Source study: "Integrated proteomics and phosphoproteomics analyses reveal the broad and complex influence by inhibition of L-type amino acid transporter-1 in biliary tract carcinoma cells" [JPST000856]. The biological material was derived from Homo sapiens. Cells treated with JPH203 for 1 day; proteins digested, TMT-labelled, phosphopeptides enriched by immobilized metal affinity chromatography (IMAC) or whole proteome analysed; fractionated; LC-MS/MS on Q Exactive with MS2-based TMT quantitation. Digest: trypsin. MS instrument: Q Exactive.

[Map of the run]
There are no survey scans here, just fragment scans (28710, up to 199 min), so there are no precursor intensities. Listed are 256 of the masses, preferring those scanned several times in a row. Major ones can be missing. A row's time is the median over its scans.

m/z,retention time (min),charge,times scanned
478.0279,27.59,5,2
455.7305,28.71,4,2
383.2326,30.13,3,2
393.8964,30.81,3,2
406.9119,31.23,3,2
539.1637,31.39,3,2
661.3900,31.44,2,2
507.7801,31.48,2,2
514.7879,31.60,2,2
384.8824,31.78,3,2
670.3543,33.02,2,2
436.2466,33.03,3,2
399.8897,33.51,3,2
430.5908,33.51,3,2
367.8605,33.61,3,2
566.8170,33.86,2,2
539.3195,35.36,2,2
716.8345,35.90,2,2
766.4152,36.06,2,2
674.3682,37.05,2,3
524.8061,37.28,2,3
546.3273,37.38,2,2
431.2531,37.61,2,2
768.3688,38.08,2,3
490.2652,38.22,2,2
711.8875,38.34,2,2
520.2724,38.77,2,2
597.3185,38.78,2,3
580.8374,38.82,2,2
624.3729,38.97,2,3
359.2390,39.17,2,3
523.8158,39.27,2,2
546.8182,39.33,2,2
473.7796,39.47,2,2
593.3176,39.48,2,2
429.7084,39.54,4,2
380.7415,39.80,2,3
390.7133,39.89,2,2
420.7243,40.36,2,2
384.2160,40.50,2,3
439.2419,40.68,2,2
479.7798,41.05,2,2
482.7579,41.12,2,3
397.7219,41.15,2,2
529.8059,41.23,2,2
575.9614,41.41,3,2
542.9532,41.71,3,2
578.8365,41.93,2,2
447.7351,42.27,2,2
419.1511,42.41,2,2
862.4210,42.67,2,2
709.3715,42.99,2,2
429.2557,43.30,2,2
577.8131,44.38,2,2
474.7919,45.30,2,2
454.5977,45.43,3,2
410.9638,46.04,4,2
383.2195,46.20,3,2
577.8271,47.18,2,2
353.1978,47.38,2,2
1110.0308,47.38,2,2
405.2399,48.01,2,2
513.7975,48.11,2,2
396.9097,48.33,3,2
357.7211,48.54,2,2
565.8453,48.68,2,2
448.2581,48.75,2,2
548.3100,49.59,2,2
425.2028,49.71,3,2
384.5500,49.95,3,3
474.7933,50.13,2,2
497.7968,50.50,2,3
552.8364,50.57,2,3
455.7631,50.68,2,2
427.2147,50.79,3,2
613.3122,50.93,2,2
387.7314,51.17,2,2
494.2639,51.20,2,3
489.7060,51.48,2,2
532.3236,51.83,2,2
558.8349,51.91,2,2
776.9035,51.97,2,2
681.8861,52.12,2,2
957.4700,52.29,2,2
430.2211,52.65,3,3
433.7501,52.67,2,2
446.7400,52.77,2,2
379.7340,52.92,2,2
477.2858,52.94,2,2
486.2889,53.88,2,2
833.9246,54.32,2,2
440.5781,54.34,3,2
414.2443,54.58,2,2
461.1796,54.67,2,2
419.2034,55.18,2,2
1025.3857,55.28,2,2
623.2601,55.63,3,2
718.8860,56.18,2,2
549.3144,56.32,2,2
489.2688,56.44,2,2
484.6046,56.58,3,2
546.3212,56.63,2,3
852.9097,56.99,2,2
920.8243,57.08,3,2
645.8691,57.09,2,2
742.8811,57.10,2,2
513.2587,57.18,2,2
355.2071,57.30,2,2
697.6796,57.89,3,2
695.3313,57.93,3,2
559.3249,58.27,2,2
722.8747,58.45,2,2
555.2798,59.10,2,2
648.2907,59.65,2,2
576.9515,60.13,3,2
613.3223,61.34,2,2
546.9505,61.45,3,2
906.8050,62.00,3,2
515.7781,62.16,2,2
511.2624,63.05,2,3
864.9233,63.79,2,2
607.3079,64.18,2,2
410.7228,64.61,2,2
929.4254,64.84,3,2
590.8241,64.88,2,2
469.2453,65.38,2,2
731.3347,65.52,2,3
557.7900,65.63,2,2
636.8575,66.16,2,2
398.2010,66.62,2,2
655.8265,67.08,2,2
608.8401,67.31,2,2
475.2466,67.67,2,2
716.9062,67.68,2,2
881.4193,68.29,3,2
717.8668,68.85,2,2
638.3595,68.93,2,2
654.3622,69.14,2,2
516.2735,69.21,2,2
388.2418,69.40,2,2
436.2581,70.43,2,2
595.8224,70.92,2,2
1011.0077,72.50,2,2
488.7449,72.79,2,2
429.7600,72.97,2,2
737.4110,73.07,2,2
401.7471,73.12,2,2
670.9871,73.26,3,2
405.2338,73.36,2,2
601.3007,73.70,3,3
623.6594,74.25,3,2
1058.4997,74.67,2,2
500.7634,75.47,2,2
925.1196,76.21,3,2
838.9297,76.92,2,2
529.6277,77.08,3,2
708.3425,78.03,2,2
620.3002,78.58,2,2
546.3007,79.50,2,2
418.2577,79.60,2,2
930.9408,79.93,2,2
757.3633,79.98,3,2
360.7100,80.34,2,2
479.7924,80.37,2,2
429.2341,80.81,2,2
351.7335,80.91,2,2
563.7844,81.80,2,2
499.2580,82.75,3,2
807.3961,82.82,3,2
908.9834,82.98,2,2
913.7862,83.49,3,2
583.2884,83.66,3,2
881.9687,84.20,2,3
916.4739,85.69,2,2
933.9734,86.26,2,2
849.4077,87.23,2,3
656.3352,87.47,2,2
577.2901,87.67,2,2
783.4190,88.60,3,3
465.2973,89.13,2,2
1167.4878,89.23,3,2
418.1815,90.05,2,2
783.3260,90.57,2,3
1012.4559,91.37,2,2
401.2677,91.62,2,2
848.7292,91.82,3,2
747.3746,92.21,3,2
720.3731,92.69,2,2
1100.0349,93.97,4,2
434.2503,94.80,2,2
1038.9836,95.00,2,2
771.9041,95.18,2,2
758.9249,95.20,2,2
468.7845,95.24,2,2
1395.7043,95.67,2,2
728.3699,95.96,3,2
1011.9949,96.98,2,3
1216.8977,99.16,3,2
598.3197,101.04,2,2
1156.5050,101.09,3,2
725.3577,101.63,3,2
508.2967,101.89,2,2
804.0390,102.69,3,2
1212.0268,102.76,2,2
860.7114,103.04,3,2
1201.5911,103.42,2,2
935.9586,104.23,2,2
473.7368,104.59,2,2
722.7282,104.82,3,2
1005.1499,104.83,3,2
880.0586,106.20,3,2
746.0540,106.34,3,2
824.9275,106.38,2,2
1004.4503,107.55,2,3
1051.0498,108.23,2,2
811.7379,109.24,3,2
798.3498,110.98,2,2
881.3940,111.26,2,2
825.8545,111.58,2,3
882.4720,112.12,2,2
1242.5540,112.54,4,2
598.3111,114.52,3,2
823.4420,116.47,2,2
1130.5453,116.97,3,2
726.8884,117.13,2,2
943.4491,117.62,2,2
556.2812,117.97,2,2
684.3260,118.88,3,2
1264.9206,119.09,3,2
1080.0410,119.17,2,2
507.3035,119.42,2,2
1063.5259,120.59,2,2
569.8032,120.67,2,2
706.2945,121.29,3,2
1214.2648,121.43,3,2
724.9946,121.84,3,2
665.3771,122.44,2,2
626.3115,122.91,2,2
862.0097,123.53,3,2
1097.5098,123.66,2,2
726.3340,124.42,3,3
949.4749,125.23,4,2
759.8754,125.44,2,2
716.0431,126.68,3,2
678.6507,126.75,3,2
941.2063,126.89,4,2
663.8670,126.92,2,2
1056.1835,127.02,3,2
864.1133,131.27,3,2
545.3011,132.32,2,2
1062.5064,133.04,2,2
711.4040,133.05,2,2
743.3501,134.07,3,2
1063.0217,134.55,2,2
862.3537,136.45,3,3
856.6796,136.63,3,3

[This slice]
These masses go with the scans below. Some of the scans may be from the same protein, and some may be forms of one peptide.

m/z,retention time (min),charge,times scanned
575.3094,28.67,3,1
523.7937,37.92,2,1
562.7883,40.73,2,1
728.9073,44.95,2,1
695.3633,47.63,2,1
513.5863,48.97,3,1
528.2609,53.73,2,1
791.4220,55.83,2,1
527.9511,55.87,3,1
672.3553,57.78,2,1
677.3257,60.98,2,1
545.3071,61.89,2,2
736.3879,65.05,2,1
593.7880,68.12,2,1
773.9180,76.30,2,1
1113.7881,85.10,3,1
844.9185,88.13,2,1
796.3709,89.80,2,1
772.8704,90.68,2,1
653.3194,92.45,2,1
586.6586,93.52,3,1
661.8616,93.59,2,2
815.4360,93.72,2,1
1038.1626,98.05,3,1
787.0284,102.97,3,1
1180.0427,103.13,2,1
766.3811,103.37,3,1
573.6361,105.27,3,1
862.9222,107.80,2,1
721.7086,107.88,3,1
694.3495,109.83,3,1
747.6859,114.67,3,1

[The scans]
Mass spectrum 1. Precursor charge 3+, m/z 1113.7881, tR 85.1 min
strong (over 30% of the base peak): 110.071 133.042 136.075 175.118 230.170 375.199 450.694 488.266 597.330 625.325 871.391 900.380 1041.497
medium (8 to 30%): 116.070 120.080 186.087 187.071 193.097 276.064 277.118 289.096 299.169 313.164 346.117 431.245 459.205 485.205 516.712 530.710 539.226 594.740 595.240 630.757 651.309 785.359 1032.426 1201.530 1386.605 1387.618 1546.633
Peptide: [+229.1629]-GGSGHC[+57.0215]DC[+57.0215]QAGYGGEAC[+57.0215]GQC[+57.0215]GLGYFEAER (confidence 99%)
Source protein: Protein disulfide isomerase CRELD1 (CRELD1, Q96HD1)
Assigned peaks:
625.33  b5
175.12  y1
597.33  a5
488.27  b4
871.39  y7
110.07  Imm-H
900.38  b7
375.20  y3
136.08  Imm-Y
450.69  b7²⁺
133.04  Imm-C(cam)
230.17  tag ion
1041.50  y9
530.71  b8²⁺
595.24  b9²⁺ isotope
651.31  y5
1387.62  y12 isotope
594.74  b9²⁺
1201.53  y10
186.09  internal GQ
289.10  internal C[+57.0215]Q
346.12  internal C[+57.0215]GQ
120.08  Imm-F
277.12  internal FE
1386.61  y12
431.25  b3
785.36  b6
276.06  internal C[+57.0215]D
313.16  b5²⁺
187.07  internal GE
1546.63  y13

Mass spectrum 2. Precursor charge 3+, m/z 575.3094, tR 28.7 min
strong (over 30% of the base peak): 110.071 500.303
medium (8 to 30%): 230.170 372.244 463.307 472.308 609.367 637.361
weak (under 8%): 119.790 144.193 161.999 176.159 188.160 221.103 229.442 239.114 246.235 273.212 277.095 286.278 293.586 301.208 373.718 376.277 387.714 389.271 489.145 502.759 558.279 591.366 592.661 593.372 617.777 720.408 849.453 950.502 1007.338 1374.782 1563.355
Peptide: [+229.1629]-AAQHHTEEQSK[+229.1629] (confidence 99%)
Source protein: RNA-binding protein 28 (RBM28, Q9NW13)
Assigned peaks:
110.07  Imm-H
500.30  b3
637.36  b4
372.24  b2
609.37  a4
463.31  y2
230.17  tag ion
472.31  a3
301.21  b1
950.50  y6
376.28  y1
849.45  y5
591.37  y3
239.11  internal HT
221.10  internal HT-H2O
720.41  y4
558.28  b8-H2O²⁺
502.76  b7²⁺
273.21  a1
387.71  b5²⁺

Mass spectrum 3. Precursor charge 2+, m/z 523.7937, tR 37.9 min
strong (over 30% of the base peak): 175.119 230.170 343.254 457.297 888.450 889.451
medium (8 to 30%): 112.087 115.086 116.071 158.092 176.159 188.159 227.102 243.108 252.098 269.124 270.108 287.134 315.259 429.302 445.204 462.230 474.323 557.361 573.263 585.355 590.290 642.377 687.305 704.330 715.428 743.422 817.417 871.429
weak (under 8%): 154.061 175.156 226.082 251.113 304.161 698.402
Peptide: [+229.1629]-LNQGTER (confidence 99%)
Source protein: NADPH--cytochrome P450 reductase (POR, P16435)
Assigned peaks:
175.12  y1
230.17  tag ion
457.30  b2
343.25  b1
642.38  b4
315.26  a1
158.09  y1-NH3
585.36  b3
704.33  y6
715.43  a5
557.36  a3
743.42  b5
243.11  internal NQ
287.13  y2-NH3
687.31  y6-NH3
112.09  Imm-R-NH3
590.29  y5
573.26  y5-NH3
462.23  y4
429.30  a2
445.20  y4-NH3
304.16  y2

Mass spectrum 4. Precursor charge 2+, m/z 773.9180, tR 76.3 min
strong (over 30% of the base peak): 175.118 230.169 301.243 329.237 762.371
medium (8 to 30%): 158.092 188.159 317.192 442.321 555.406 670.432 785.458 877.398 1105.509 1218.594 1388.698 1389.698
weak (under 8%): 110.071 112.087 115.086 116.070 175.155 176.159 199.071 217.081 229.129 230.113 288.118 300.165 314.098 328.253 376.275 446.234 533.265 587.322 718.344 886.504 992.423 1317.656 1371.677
Peptide: [+229.1629]-VLLDDTQSEAAR (confidence 99%)
Source protein: Golgin subfamily B member 1 (GOLGB1, Q14789)
Assigned peaks:
230.17  tag ion
762.37  y7
329.24  b1
175.12  y1
301.24  a1
785.46  b5
442.32  b2
877.40  y8
670.43  b4
1218.59  y11
317.19  y3
158.09  y1-NH3
555.41  b3
1105.51  y10
992.42  y9
886.50  b6
229.13  y2-NH3
533.27  y5
230.11  internal TQ
217.08  internal DT
112.09  Imm-R-NH3
300.17  y3-NH3
288.12  internal SEA
446.23  y4
199.07  internal DT-H2O

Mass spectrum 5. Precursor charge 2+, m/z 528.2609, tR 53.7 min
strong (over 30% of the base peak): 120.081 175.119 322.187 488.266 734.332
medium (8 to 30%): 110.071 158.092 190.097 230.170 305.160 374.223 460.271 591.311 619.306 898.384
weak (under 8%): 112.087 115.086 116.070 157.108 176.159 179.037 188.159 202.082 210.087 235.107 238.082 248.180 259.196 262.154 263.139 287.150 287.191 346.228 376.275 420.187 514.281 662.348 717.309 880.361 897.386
Peptide: [+229.1629]-GSNMDFR (confidence 99%)
Source protein: Eukaryotic translation initiation factor 4H (EIF4H, Q15056)
Assigned peaks:
322.19  y2
120.08  Imm-F
175.12  y1
488.27  b3
734.33  b5
230.17  tag ion
305.16  y2-NH3
158.09  y1-NH3
591.31  a4
460.27  a3
374.22  b2
619.31  b4
287.19  b1
112.09  Imm-R-NH3
346.23  a2
259.20  a1
157.11  y1-H2O
202.08  internal SN
420.19  y3-NH3
717.31  b5-NH3

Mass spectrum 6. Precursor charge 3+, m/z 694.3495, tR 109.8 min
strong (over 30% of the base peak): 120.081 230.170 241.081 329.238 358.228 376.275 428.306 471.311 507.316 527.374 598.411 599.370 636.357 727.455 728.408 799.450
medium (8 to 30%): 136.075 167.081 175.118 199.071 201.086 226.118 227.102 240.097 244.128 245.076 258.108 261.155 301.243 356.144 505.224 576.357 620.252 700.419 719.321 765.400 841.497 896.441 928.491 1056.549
Peptide: [+229.1629]-QLQEAEQEMEEMK[+229.1629] (confidence 99%)
Source protein: Golgin subfamily B member 1 (GOLGB1, Q14789)
Assigned peaks:
230.17  tag ion
376.28  y1
728.41  b4
358.23  b1
471.31  b2
599.37  b3
799.45  b5
507.32  y2
636.36  y3
928.49  b6
765.40  y4
1056.55  b7
700.42  a4
896.44  y5

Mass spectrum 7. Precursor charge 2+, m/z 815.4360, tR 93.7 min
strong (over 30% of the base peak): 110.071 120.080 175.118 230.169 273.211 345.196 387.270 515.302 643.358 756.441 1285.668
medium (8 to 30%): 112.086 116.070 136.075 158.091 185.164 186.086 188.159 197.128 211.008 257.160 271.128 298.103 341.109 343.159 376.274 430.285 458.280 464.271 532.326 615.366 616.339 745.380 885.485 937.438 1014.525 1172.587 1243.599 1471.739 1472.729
Peptide: [+229.1629]-DLGQIEENDLVR (confidence 99%)
Source protein: Disco-interacting protein 2 homolog B (DIP2B, Q9P265)
Assigned peaks:
230.17  tag ion
175.12  y1
643.36  b4
345.20  b1
387.27  y3
1285.67  y11
756.44  b5
515.30  b3
1243.60  b9
615.37  a4
158.09  y1-NH3
885.49  b6
1172.59  y10
458.28  b2
616.34  y5
745.38  y6
430.29  a2
112.09  Imm-R-NH3
257.16  y2-NH3
1014.53  b7
186.09  internal GQ
343.16  internal NDL

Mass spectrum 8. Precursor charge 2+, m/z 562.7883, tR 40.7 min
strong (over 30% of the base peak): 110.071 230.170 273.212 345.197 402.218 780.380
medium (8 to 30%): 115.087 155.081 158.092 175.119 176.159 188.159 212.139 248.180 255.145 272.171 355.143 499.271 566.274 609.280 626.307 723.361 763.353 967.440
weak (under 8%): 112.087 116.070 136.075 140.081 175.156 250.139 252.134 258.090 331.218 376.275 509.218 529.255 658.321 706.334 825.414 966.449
Peptide: [+229.1629]-N[+0.9840]GPPPC[+57.0215]PR (confidence 99%)
Source protein: Host cell factor 1 (HCFC1, P51610)
Assigned peaks:
780.38  y7
345.20  b1
402.22  b2
230.17  tag ion
175.12  y1
499.27  b3
255.15  y2-NH3
609.28  y5-NH3
272.17  y2
158.09  y1-NH3
155.08  internal GP
763.35  y7-NH3
626.31  y5
723.36  y6
355.14  internal PPC[+57.0215]
112.09  Imm-R-NH3
529.26  y4
252.13  internal GPP
258.09  internal PC[+57.0215]
706.33  y6-NH3

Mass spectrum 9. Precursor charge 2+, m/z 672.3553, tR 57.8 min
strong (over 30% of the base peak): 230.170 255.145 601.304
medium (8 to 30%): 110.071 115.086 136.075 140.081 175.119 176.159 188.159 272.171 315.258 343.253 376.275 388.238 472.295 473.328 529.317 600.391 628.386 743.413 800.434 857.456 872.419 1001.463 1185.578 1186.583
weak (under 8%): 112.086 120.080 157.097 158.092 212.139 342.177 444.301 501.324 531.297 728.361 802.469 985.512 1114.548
Peptide: [+229.1629]-LEGVDGGQSPR (confidence 90%)
Source protein: Eukaryotic elongation factor 2 kinase (EEF2K, O00418)
Assigned peaks:
230.17  tag ion
601.30  y6
255.15  y2-NH3
343.25  b1
743.41  b5
175.12  y1
529.32  b3
315.26  a1
272.17  y2
628.39  b4
872.42  y9
857.46  b7
472.30  b2
600.39  a4
1001.46  y10
800.43  b6
158.09  y1-NH3
501.32  a3
985.51  b8
342.18  y3-NH3
112.09  Imm-R-NH3
444.30  a2
157.10  internal GV

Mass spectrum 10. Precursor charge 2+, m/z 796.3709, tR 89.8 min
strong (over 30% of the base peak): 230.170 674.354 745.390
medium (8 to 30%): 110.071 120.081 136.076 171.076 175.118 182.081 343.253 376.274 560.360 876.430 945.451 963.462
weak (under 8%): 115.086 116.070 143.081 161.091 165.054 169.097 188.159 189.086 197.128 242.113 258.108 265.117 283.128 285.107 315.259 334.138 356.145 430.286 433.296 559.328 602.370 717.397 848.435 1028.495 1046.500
Peptide: [+229.1629]-ISEDAMSTASSTY (confidence 99%)
Source protein: Serine/threonine-protein phosphatase 4 regulatory subunit 1 (PPP4R1, Q8TF05)
Assigned peaks:
745.39  b5
674.35  b4
230.17  tag ion
876.43  b6
136.08  Imm-Y
945.45  b7-H2O
171.08  internal ST-H2O
182.08  y1
343.25  b1
963.46  b7
1046.50  b8-H2O
315.26  a1
430.29  b2
559.33  b3
717.40  a5
283.13  y2
189.09  internal ST
848.44  a6
265.12  y2-H2O
161.09  internal ST-CO

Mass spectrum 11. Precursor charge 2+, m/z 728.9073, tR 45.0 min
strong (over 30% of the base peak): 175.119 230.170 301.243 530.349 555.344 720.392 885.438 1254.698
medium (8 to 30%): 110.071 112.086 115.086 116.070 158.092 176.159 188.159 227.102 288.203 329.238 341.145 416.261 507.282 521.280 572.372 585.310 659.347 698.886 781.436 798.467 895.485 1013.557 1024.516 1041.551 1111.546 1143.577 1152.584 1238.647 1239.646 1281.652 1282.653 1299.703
Peptide: [+229.1629]-VSRPENEQLR (confidence 99%)
Source protein: Protein LSM14 homolog A (LSM14A, Q8ND56)
Assigned peaks:
230.17  tag ion
175.12  y1
885.44  y7
720.39  p-NH3²⁺
555.34  b3-NH3
301.24  a1
416.26  y3
329.24  b1
659.35  y5
158.09  y1-NH3
1013.56  a7
781.44  b5-NH3
1024.52  b7-NH3
521.28  b7²⁺
1041.55  b7
572.37  b3
895.49  b6-NH3
227.10  internal PE
341.15  internal PEN
1111.55  y9-NH3
1152.58  b8-NH3
798.47  b5
585.31  b8²⁺
288.20  y2
112.09  Imm-R-NH3

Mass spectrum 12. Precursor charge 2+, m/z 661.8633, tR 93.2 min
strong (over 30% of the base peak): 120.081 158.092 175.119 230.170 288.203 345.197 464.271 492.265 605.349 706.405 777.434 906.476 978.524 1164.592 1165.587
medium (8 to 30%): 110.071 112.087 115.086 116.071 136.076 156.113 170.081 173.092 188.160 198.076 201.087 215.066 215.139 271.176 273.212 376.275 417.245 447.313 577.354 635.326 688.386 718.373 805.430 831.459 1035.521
Peptide: [+229.1629]-ELSM[+15.9949]VTELR (confidence 55%); or another sequence or form (confidence 45%)
Source protein: Golgin subfamily B member 1 (GOLGB1, Q14789), if the peptide is right
Assigned peaks:
175.12  y1
288.20  y2
230.17  tag ion
906.48  b6
158.09  y1-NH3
777.43  a5
271.18  y2-NH3
417.25  y3
1035.52  b7
112.09  Imm-R-NH3
805.43  b5

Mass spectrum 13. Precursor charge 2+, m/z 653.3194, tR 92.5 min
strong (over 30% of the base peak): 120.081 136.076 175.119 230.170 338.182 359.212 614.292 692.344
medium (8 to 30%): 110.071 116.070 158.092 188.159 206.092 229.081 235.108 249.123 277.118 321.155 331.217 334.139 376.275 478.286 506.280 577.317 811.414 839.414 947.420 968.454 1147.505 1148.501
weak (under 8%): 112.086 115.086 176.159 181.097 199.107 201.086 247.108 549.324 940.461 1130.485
Peptide: [+229.1629]-EFADFEYR (confidence 99%)
Source protein: Protein LSM14 homolog A (LSM14A, Q8ND56)
Assigned peaks:
692.34  b4
338.18  y2
120.08  Imm-F
136.08  Imm-Y
230.17  tag ion
175.12  y1
614.29  y4
359.21  b1
158.09  y1-NH3
331.22  a1
321.16  y2-NH3
506.28  b2
839.41  b5
334.14  internal FAD
577.32  b3
947.42  y7
277.12  internal FE
968.45  b6
478.29  a2
811.41  a5
249.12  internal FE-CO
549.32  a3
940.46  a6
112.09  Imm-R-NH3

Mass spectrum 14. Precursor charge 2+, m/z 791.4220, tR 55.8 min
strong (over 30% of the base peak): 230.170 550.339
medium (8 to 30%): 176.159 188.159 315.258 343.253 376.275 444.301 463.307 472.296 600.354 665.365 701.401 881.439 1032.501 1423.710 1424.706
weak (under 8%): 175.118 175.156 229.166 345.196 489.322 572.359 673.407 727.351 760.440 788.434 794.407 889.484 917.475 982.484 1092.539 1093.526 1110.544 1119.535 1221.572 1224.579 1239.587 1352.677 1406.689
Peptide: [+229.1629]-LEQTSEDSSK[+229.1629] (confidence 99%)
Source protein: 5'-nucleotidase (NT5E, P21589)
Assigned peaks:
230.17  tag ion
550.34  y3
472.30  b2
343.25  b1
315.26  a1
1032.50  b7
376.28  y1
600.35  b3
444.30  a2
881.44  y6
665.37  y4
463.31  y2
701.40  b4
982.48  y7
572.36  a3
1239.59  y9
673.41  a4
788.43  b5
1119.54  b8
917.48  b6
794.41  y5
1110.54  y8
889.48  a6
1093.53  y8-NH3
1092.54  y8-H2O
760.44  a5
1221.57  y9-H2O

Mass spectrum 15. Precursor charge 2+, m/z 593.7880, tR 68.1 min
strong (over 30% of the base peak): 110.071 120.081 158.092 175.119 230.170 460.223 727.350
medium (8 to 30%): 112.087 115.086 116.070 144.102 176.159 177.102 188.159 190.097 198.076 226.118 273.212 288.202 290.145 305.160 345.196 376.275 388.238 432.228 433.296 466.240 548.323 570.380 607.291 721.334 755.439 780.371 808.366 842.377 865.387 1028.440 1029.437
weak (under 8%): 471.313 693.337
Peptide: [+229.1629]-DDFNSGFR (confidence 99%)
Source protein: Eukaryotic translation initiation factor 4H (EIF4H, Q15056)
Assigned peaks:
120.08  Imm-F
175.12  y1
230.17  tag ion
460.22  b2
727.35  y6
158.09  y1-NH3
607.29  b3
842.38  y7
721.33  b4
345.20  b1
432.23  a2
112.09  Imm-R-NH3
865.39  b6
305.16  y2-NH3
780.37  a5
808.37  b5
466.24  y4
693.34  a4

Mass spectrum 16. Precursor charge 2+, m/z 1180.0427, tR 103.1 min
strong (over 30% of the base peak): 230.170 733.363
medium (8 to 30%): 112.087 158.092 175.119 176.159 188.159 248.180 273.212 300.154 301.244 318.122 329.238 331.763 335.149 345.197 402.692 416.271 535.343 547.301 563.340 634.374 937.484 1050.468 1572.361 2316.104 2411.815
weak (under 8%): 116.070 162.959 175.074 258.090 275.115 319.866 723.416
Peptide: [+229.1629]-VSFASTDEQDAMDGELVC[+57.0215]R (confidence 99%)
Source protein: Exportin-7 (XPO7, Q9UIA9)
Assigned peaks:
230.17  tag ion
733.36  y6
416.27  b2
301.24  a1
175.12  y1
329.24  b1
535.34  a3
1050.47  y9
318.12  y2-NH3
634.37  b4
300.15  internal GEL
563.34  b3
335.15  y2
937.48  b7
547.30  y4
112.09  Imm-R-NH3
158.09  y1-NH3

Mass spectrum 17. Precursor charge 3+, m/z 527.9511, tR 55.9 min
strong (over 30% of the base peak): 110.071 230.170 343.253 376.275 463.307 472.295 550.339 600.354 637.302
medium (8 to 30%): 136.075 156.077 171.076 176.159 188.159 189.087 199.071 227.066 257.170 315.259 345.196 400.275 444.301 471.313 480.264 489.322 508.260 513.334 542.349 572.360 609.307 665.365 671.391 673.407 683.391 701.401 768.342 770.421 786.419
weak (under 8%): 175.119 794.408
The same neutral mass as scan 14, at another charge and at about the same time. The peaks in common include that scan's b2, b3, b4, y1, y2, y3, y4 and y5.
Peptide: [+229.1629]-LEQTSEDSSK[+229.1629] (confidence 99%)
Source protein: 5'-nucleotidase (NT5E, P21589)
Assigned peaks:
230.17  tag ion
376.28  y1
472.30  b2
463.31  y2
600.35  b3
343.25  b1
550.34  y3
665.37  y4
315.26  a1
572.36  a3
444.30  a2
701.40  b4
683.39  b4-H2O
673.41  a4
770.42  b5-H2O
189.09  internal TS
171.08  internal TS-H2O
794.41  y5

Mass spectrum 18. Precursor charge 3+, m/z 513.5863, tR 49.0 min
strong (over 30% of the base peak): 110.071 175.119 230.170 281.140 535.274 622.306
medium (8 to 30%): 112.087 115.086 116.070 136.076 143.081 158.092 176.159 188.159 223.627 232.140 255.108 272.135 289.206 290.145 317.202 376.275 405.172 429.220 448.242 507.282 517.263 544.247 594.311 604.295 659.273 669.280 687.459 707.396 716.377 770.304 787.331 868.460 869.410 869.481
Peptide: [+229.1629]-SMSSLQDDRDR (confidence 99%)
Source protein: Golgin subfamily B member 1 (GOLGB1, Q14789)
Assigned peaks:
230.17  tag ion
175.12  y1
622.31  b4
535.27  b3
281.14  y4²⁺
594.31  a4
223.63  y3²⁺
448.24  b2
604.30  b4-H2O
290.15  y2
317.20  b1
158.09  y1-NH3
112.09  Imm-R-NH3
517.26  b3-H2O
544.25  y4-NH3
272.14  y2-H2O
507.28  a3
659.27  y5-NH3
787.33  y6-NH3
429.22  y3-NH3
289.21  a1

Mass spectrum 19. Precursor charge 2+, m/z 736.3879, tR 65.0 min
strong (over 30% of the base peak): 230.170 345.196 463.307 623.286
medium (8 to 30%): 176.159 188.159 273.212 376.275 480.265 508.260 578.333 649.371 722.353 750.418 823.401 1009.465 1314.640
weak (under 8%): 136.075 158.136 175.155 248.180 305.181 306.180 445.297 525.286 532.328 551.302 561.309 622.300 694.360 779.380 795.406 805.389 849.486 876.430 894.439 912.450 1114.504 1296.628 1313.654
Peptide: [+229.1629]-DYN[+0.9840]VTAN[+0.9840]SK[+229.1629] (confidence 99%)
Source protein: L-lactate dehydrogenase A chain (LDHA, P00338)
Assigned peaks:
623.29  b3
463.31  y2
230.17  tag ion
345.20  b1
578.33  y3
1009.47  b7
722.35  b4
376.28  y1
823.40  b5
508.26  b2
480.27  a2
649.37  y4
750.42  y5
894.44  b6
805.39  b5-H2O
694.36  a4
849.49  y6
136.08  Imm-Y
795.41  a5
445.30  y2-H2O
876.43  b6-H2O
561.31  y3-NH3

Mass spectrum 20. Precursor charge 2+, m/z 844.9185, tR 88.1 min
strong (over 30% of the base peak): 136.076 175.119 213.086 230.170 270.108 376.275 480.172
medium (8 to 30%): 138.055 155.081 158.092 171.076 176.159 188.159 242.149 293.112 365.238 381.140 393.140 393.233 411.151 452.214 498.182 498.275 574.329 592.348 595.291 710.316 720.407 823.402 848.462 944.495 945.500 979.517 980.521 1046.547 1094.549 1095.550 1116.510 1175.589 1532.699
Peptide: [+229.1629]-YSN[+0.9840]DLYELQASR (confidence 98%)
Source protein: Host cell factor 1 (HCFC1, P51610)
Assigned peaks:
230.17  tag ion
136.08  Imm-Y
175.12  y1
710.32  b4
595.29  b3
393.23  b1
823.40  b5
574.33  y5
365.24  a1
1094.55  y9
158.09  y1-NH3
979.52  y8

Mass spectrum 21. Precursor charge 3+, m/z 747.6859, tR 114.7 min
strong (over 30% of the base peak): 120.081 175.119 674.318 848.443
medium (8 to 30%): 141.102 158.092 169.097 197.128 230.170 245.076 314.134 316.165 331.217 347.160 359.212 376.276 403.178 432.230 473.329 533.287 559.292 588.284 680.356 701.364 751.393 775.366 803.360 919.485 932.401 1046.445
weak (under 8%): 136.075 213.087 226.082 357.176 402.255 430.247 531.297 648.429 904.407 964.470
Peptide: [+229.1629]-EAEDEENFEAPAFLNMR (confidence 99%)
Source protein: Cell division cycle-associated protein 2 (CDCA2, Q69YH5)
Assigned peaks:
120.08  Imm-F
674.32  b4
848.44  y7
175.12  y1
1046.45  b7
803.36  b5
169.10  internal AP
932.40  b6
559.29  b3
230.17  tag ion
141.10  internal AP-CO
316.17  internal PAF
919.49  y8
680.36  y5
158.09  y1-NH3
751.39  y6
245.08  internal ED
359.21  b1
533.29  y4
403.18  y3-NH3
775.37  a5
331.22  a1
904.41  a6
430.25  b2
531.30  a3
402.26  a2

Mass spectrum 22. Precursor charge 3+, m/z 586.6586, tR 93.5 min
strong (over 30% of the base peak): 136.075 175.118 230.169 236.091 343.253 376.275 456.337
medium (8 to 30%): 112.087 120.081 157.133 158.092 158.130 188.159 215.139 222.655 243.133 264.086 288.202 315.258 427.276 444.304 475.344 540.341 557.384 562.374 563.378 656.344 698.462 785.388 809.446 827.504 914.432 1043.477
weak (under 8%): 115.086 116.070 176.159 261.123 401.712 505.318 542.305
Peptide: [+229.1629]-ILELEEENDRLR (confidence 99%)
Source protein: Golgin subfamily B member 1 (GOLGB1, Q14789)
Assigned peaks:
230.17  tag ion
175.12  y1
343.25  b1
456.34  b2
243.13  internal LE
288.20  y2
698.46  b4
222.66  y3²⁺
315.26  a1
215.14  internal LE-CO
827.50  b5
557.38  a3
914.43  y7-NH3
427.28  y3-NH3
656.34  y5-NH3
444.30  y3
158.09  y1-NH3
112.09  Imm-R-NH3
1043.48  y8-NH3
785.39  y6-NH3
542.31  y4-NH3
401.71  y6²⁺

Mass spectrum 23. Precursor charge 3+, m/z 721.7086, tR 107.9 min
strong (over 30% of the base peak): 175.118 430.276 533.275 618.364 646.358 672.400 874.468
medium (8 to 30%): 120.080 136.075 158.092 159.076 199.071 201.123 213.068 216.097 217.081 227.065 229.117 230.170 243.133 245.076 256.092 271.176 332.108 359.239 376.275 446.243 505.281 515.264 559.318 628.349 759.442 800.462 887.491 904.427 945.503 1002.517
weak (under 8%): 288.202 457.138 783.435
Peptide: [+229.1629]-SESLIDASEDSQLEAAIR (confidence 90%)
Source protein: UBX domain-containing protein 7 (UBXN7, O94888)
Assigned peaks:
646.36  b4
533.28  b3
874.47  b6
175.12  y1
430.28  y4
672.40  y6
618.36  a4
230.17  tag ion
559.32  y5
446.24  b2
759.44  b5
887.49  y8
217.08  internal ES
1002.52  y9
229.12  internal ID
945.50  b7
201.12  internal SL
515.26  b3-H2O
271.18  y2-NH3
628.35  b4-H2O
800.46  y7
199.07  internal ES-H2O
158.09  y1-NH3
359.24  y3
505.28  a3
159.08  internal AS
216.10  internal SQ
227.07  internal ED-H2O
243.13  internal LE
245.08  internal ED
332.11  internal SED
288.20  y2
783.44  y7-NH3

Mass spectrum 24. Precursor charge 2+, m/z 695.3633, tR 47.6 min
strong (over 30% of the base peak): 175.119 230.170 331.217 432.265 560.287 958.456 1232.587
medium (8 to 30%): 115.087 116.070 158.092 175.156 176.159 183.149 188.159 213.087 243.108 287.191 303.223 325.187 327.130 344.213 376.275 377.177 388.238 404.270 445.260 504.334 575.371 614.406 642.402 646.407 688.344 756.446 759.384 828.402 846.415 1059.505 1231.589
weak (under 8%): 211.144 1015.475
Peptide: [+229.1629]-TTPLNQESDR (confidence 99%)
Source protein: Exportin-7 (XPO7, Q9UIA9)
Assigned peaks:
230.17  tag ion
175.12  y1
432.27  b2
958.46  y8
331.22  b1
642.40  b4
158.09  y1-NH3
377.18  y3
404.27  a2
303.22  a1
756.45  b5
614.41  a4
325.19  internal PLN
1059.51  y9

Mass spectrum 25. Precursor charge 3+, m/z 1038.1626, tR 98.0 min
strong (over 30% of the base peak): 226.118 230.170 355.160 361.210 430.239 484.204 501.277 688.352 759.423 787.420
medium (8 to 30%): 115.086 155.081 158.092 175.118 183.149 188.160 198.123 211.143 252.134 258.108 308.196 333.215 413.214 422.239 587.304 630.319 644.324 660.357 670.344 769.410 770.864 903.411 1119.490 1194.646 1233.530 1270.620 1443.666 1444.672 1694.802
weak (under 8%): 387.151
Peptide: unidentified

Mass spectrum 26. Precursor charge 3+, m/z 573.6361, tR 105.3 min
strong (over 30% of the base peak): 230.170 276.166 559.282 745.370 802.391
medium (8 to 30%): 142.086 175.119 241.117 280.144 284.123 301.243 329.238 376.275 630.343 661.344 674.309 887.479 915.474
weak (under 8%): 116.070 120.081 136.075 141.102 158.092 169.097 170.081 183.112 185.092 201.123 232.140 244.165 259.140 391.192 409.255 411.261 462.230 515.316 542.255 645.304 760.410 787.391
Peptide: unassigned

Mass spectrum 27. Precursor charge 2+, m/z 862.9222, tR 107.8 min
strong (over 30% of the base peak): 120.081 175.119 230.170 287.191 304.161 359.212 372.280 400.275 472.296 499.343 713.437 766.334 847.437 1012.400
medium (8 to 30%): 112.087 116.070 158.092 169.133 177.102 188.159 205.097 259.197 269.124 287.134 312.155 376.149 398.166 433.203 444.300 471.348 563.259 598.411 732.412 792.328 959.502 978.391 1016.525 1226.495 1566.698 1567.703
Peptide: [+229.1629]-GLVVDMDGFEEER (confidence 99%)
Source protein: Alanine--tRNA ligase, cytoplasmic (AARS1, P49588)
Assigned peaks:
766.33  y6
175.12  y1
400.28  b2
120.08  Imm-F
499.34  b3
713.44  b5
287.19  b1
230.17  tag ion
372.28  a2
304.16  y2
1012.40  y8
959.50  b7
1016.53  b8
598.41  b4
158.09  y1-NH3
471.35  a3
433.20  y3
177.10  internal GF-CO
205.10  internal GF
287.13  y2-NH3
259.20  a1
1226.50  y10
112.09  Imm-R-NH3

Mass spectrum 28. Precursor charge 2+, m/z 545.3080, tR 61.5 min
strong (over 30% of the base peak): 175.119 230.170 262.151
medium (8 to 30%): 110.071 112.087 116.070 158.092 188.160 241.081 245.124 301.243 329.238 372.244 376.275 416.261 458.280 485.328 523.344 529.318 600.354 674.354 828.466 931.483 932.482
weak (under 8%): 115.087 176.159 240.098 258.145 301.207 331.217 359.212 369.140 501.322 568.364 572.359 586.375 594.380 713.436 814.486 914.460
Peptide: [+229.1629]-VEAALDSR (confidence 99%)
Source protein: Small ribosomal subunit protein mS26 (MRPS26, Q9BYN8)
Assigned peaks:
262.15  y2
230.17  tag ion
175.12  y1
600.35  b4
529.32  b3
458.28  b2
158.09  y1-NH3
828.47  b6
245.12  y2-NH3
329.24  b1
301.24  a1
112.09  Imm-R-NH3
713.44  b5
501.32  a3
572.36  a4

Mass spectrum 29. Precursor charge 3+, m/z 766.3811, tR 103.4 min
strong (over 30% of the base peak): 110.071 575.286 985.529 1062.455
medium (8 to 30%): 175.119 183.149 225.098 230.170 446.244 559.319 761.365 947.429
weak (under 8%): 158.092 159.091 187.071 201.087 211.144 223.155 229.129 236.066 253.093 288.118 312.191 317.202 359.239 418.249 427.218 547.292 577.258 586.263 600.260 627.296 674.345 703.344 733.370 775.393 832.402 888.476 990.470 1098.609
Peptide: [+229.1629]-SEEWADN[+0.9840]HLPLTDAELAR (confidence 99%)
Source protein: Perilipin-3 (PLIN3, O60664)
Assigned peaks:
110.07  Imm-H
1062.46  b7
985.53  y9
575.29  b3
559.32  y5
947.43  b6
761.37  b4
175.12  y1
446.24  b2
230.17  tag ion
183.15  internal LP-CO
225.10  internal N[+0.9840]H-CO
159.09  Imm-W
547.29  a3
775.39  y7
359.24  y3
427.22  internal PLTD
832.40  b5
253.09  internal N[+0.9840]H
211.14  internal LP
733.37  y13²⁺
627.30  internal PLTDAE
317.20  b1
418.25  a2
888.48  y8
674.35  y6
187.07  internal AD
312.19  internal PLT
201.09  internal AE
158.09  y1-NH3
600.26  b8²⁺
229.13  y2-NH3
1098.61  y10
288.12  internal TDA

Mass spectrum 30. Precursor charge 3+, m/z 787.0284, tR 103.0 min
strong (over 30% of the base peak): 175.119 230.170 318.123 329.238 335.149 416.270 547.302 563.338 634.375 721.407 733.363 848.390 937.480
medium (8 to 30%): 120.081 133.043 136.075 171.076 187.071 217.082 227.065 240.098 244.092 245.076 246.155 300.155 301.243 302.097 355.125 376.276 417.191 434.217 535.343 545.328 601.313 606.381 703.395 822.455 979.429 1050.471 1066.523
The same neutral mass as scan 16, at another charge and at about the same time. Recurring here: scan 16's b3, b4, b7, y1, y2, y4, y6 and y9.
Peptide: [+229.1629]-VSFASTDEQDAMDGELVC[+57.0215]R (confidence 99%)
Source protein: Exportin-7 (XPO7, Q9UIA9)
Assigned peaks:
634.38  b4
733.36  y6
563.34  b3
230.17  tag ion
937.48  b7
175.12  y1
416.27  b2
721.41  b5
848.39  y7
329.24  b1
318.12  y2-NH3
335.15  y2
547.30  y4
120.08  Imm-F
703.40  b5-H2O
979.43  y8
434.22  y3
217.08  internal TD
535.34  a3
301.24  a1
302.10  internal DGE
1050.47  y9
245.08  internal DE
244.09  internal QD
227.07  internal DE-H2O
300.16  internal GEL
187.07  internal DA
1066.52  b8
822.46  b6
417.19  y3-NH3
606.38  a4
545.33  b3-H2O
133.04  Imm-C(cam)

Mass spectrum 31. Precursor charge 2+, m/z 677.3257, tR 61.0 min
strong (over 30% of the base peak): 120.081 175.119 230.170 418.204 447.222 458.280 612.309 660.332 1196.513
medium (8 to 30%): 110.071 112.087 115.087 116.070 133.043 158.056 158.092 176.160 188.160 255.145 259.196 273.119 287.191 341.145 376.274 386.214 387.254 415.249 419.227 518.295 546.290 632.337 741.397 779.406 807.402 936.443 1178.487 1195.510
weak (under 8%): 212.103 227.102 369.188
Peptide: [+229.1629]-GC[+57.0215]VNFEGADR (confidence 99%)
Source protein: Interferon regulatory factor 2-binding protein 1 (IRF2BP1, Q8IU81)
Assigned peaks:
230.17  tag ion
175.12  y1
660.33  b4
447.22  b2
120.08  Imm-F
418.20  y4
158.09  y1-NH3
287.19  b1
518.30  a3
546.29  b3
419.23  a2
779.41  a5
273.12  y2-NH3
807.40  b5
936.44  b6
112.09  Imm-R-NH3
632.34  a4
259.20  a1
133.04  Imm-C(cam)

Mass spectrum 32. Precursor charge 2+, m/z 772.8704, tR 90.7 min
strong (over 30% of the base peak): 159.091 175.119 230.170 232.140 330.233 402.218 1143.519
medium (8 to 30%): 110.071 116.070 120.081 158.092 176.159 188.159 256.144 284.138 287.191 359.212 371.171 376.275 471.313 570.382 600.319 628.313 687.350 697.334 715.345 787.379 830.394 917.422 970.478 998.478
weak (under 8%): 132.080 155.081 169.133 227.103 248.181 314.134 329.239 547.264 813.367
Peptide: [+229.1629]-GDPESPWWEGR (confidence 99%)
Source protein: Guanine nucleotide exchange factor VAV2 (VAV2, P52735)
Assigned peaks:
402.22  b2
1143.52  y9
230.17  tag ion
159.09  Imm-W
175.12  y1
232.14  y2
715.35  b5
917.42  y7
284.14  internal PW
628.31  b4
158.09  y1-NH3
697.33  b5-H2O
830.39  y6
256.14  internal PW-CO
970.48  a7
287.19  b1
687.35  a5
600.32  a4
998.48  b7
371.17  internal SPW
813.37  y6-NH3
547.26  y4
227.10  internal PE
314.13  internal PES

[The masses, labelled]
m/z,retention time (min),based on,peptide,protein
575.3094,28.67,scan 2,[+229.1629]-AAQHHTEEQSK[+229.1629],RBM28
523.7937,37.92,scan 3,[+229.1629]-LNQGTER,POR
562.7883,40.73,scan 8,[+229.1629]-N[+0.9840]GPPPC[+57.0215]PR,HCFC1
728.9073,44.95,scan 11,[+229.1629]-VSRPENEQLR,LSM14A
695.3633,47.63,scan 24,[+229.1629]-TTPLNQESDR,XPO7
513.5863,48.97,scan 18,[+229.1629]-SMSSLQDDRDR,GOLGB1
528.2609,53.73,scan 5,[+229.1629]-GSNMDFR,EIF4H
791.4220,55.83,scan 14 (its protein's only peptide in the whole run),[+229.1629]-LEQTSEDSSK[+229.1629],NT5E (rests on one peptide)
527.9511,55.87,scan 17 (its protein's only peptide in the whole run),[+229.1629]-LEQTSEDSSK[+229.1629],NT5E (rests on one peptide)
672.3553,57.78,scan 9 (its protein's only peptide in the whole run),[+229.1629]-LEGVDGGQSPR,EEF2K (rests on one peptide)
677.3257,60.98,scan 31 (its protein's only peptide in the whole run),[+229.1629]-GC[+57.0215]VNFEGADR,IRF2BP1 (rests on one peptide)
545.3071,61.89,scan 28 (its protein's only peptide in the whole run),[+229.1629]-VEAALDSR,MRPS26 (rests on one peptide)
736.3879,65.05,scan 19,[+229.1629]-DYN[+0.9840]VTAN[+0.9840]SK[+229.1629],LDHA
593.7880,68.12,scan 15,[+229.1629]-DDFNSGFR,EIF4H
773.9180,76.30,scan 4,[+229.1629]-VLLDDTQSEAAR,GOLGB1
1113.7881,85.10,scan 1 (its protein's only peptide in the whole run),[+229.1629]-GGSGHC[+57.0215]DC[+57.0215]QAGYGGEAC[+57.0215]GQC[+57.0215]GLGYFEAER,CRELD1 (rests on one peptide)
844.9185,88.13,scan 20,[+229.1629]-YSN[+0.9840]DLYELQASR,HCFC1
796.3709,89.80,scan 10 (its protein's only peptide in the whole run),[+229.1629]-ISEDAMSTASSTY,PPP4R1 (rests on one peptide)
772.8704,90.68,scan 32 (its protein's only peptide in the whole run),[+229.1629]-GDPESPWWEGR,VAV2 (rests on one peptide)
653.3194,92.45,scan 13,[+229.1629]-EFADFEYR,LSM14A
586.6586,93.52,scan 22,[+229.1629]-ILELEEENDRLR,GOLGB1
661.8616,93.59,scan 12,[+229.1629]-ELSM[+15.9949]VTELR (uncertain),"GOLGB1, if the peptide is right"
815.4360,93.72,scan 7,[+229.1629]-DLGQIEENDLVR,DIP2B
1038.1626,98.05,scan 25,unknown,-
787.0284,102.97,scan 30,[+229.1629]-VSFASTDEQDAMDGELVC[+57.0215]R,XPO7
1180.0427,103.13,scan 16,[+229.1629]-VSFASTDEQDAMDGELVC[+57.0215]R,XPO7
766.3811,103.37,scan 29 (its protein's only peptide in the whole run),[+229.1629]-SEEWADN[+0.9840]HLPLTDAELAR,PLIN3 (rests on one peptide)
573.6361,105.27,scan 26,unknown,-
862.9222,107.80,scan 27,[+229.1629]-GLVVDMDGFEEER,AARS1
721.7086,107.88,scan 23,[+229.1629]-SESLIDASEDSQLEAAIR,UBXN7
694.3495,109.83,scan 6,[+229.1629]-QLQEAEQEMEEMK[+229.1629],GOLGB1
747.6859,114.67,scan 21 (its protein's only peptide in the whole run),[+229.1629]-EAEDEENFEAPAFLNMR,CDCA2 (rests on one peptide)

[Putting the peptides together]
- Scans 4, 6, 18 and 22: 4 peptides of Golgin subfamily B member 1 (GOLGB1, Q14789). These scans cover residues 1663-1675, 1689-1700, 2082-2093 and 2193-2203 of its 3259 residues. Scan 12 may belong here too.
- Scans 5 and 15: 2 peptides of Eukaryotic translation initiation factor 4H (EIF4H, Q15056). These scans cover residues 152-159 and 192-198 of its 248 residues.
- Scans 8 and 20: 2 peptides of Host cell factor 1 (HCFC1, P51610). These scans cover residues 106-117 and 130-137 of its 2035 residues.
- Scans 11 and 13: 2 peptides of Protein LSM14 homolog A (LSM14A, Q8ND56). These scans cover residues 244-253 and 449-456 of its 463 residues.
- Scans 16, 24 and 30: 2 peptides of Exportin-7 (XPO7, Q9UIA9). These scans cover residues 508-526 and 958-967 of its 1087 residues.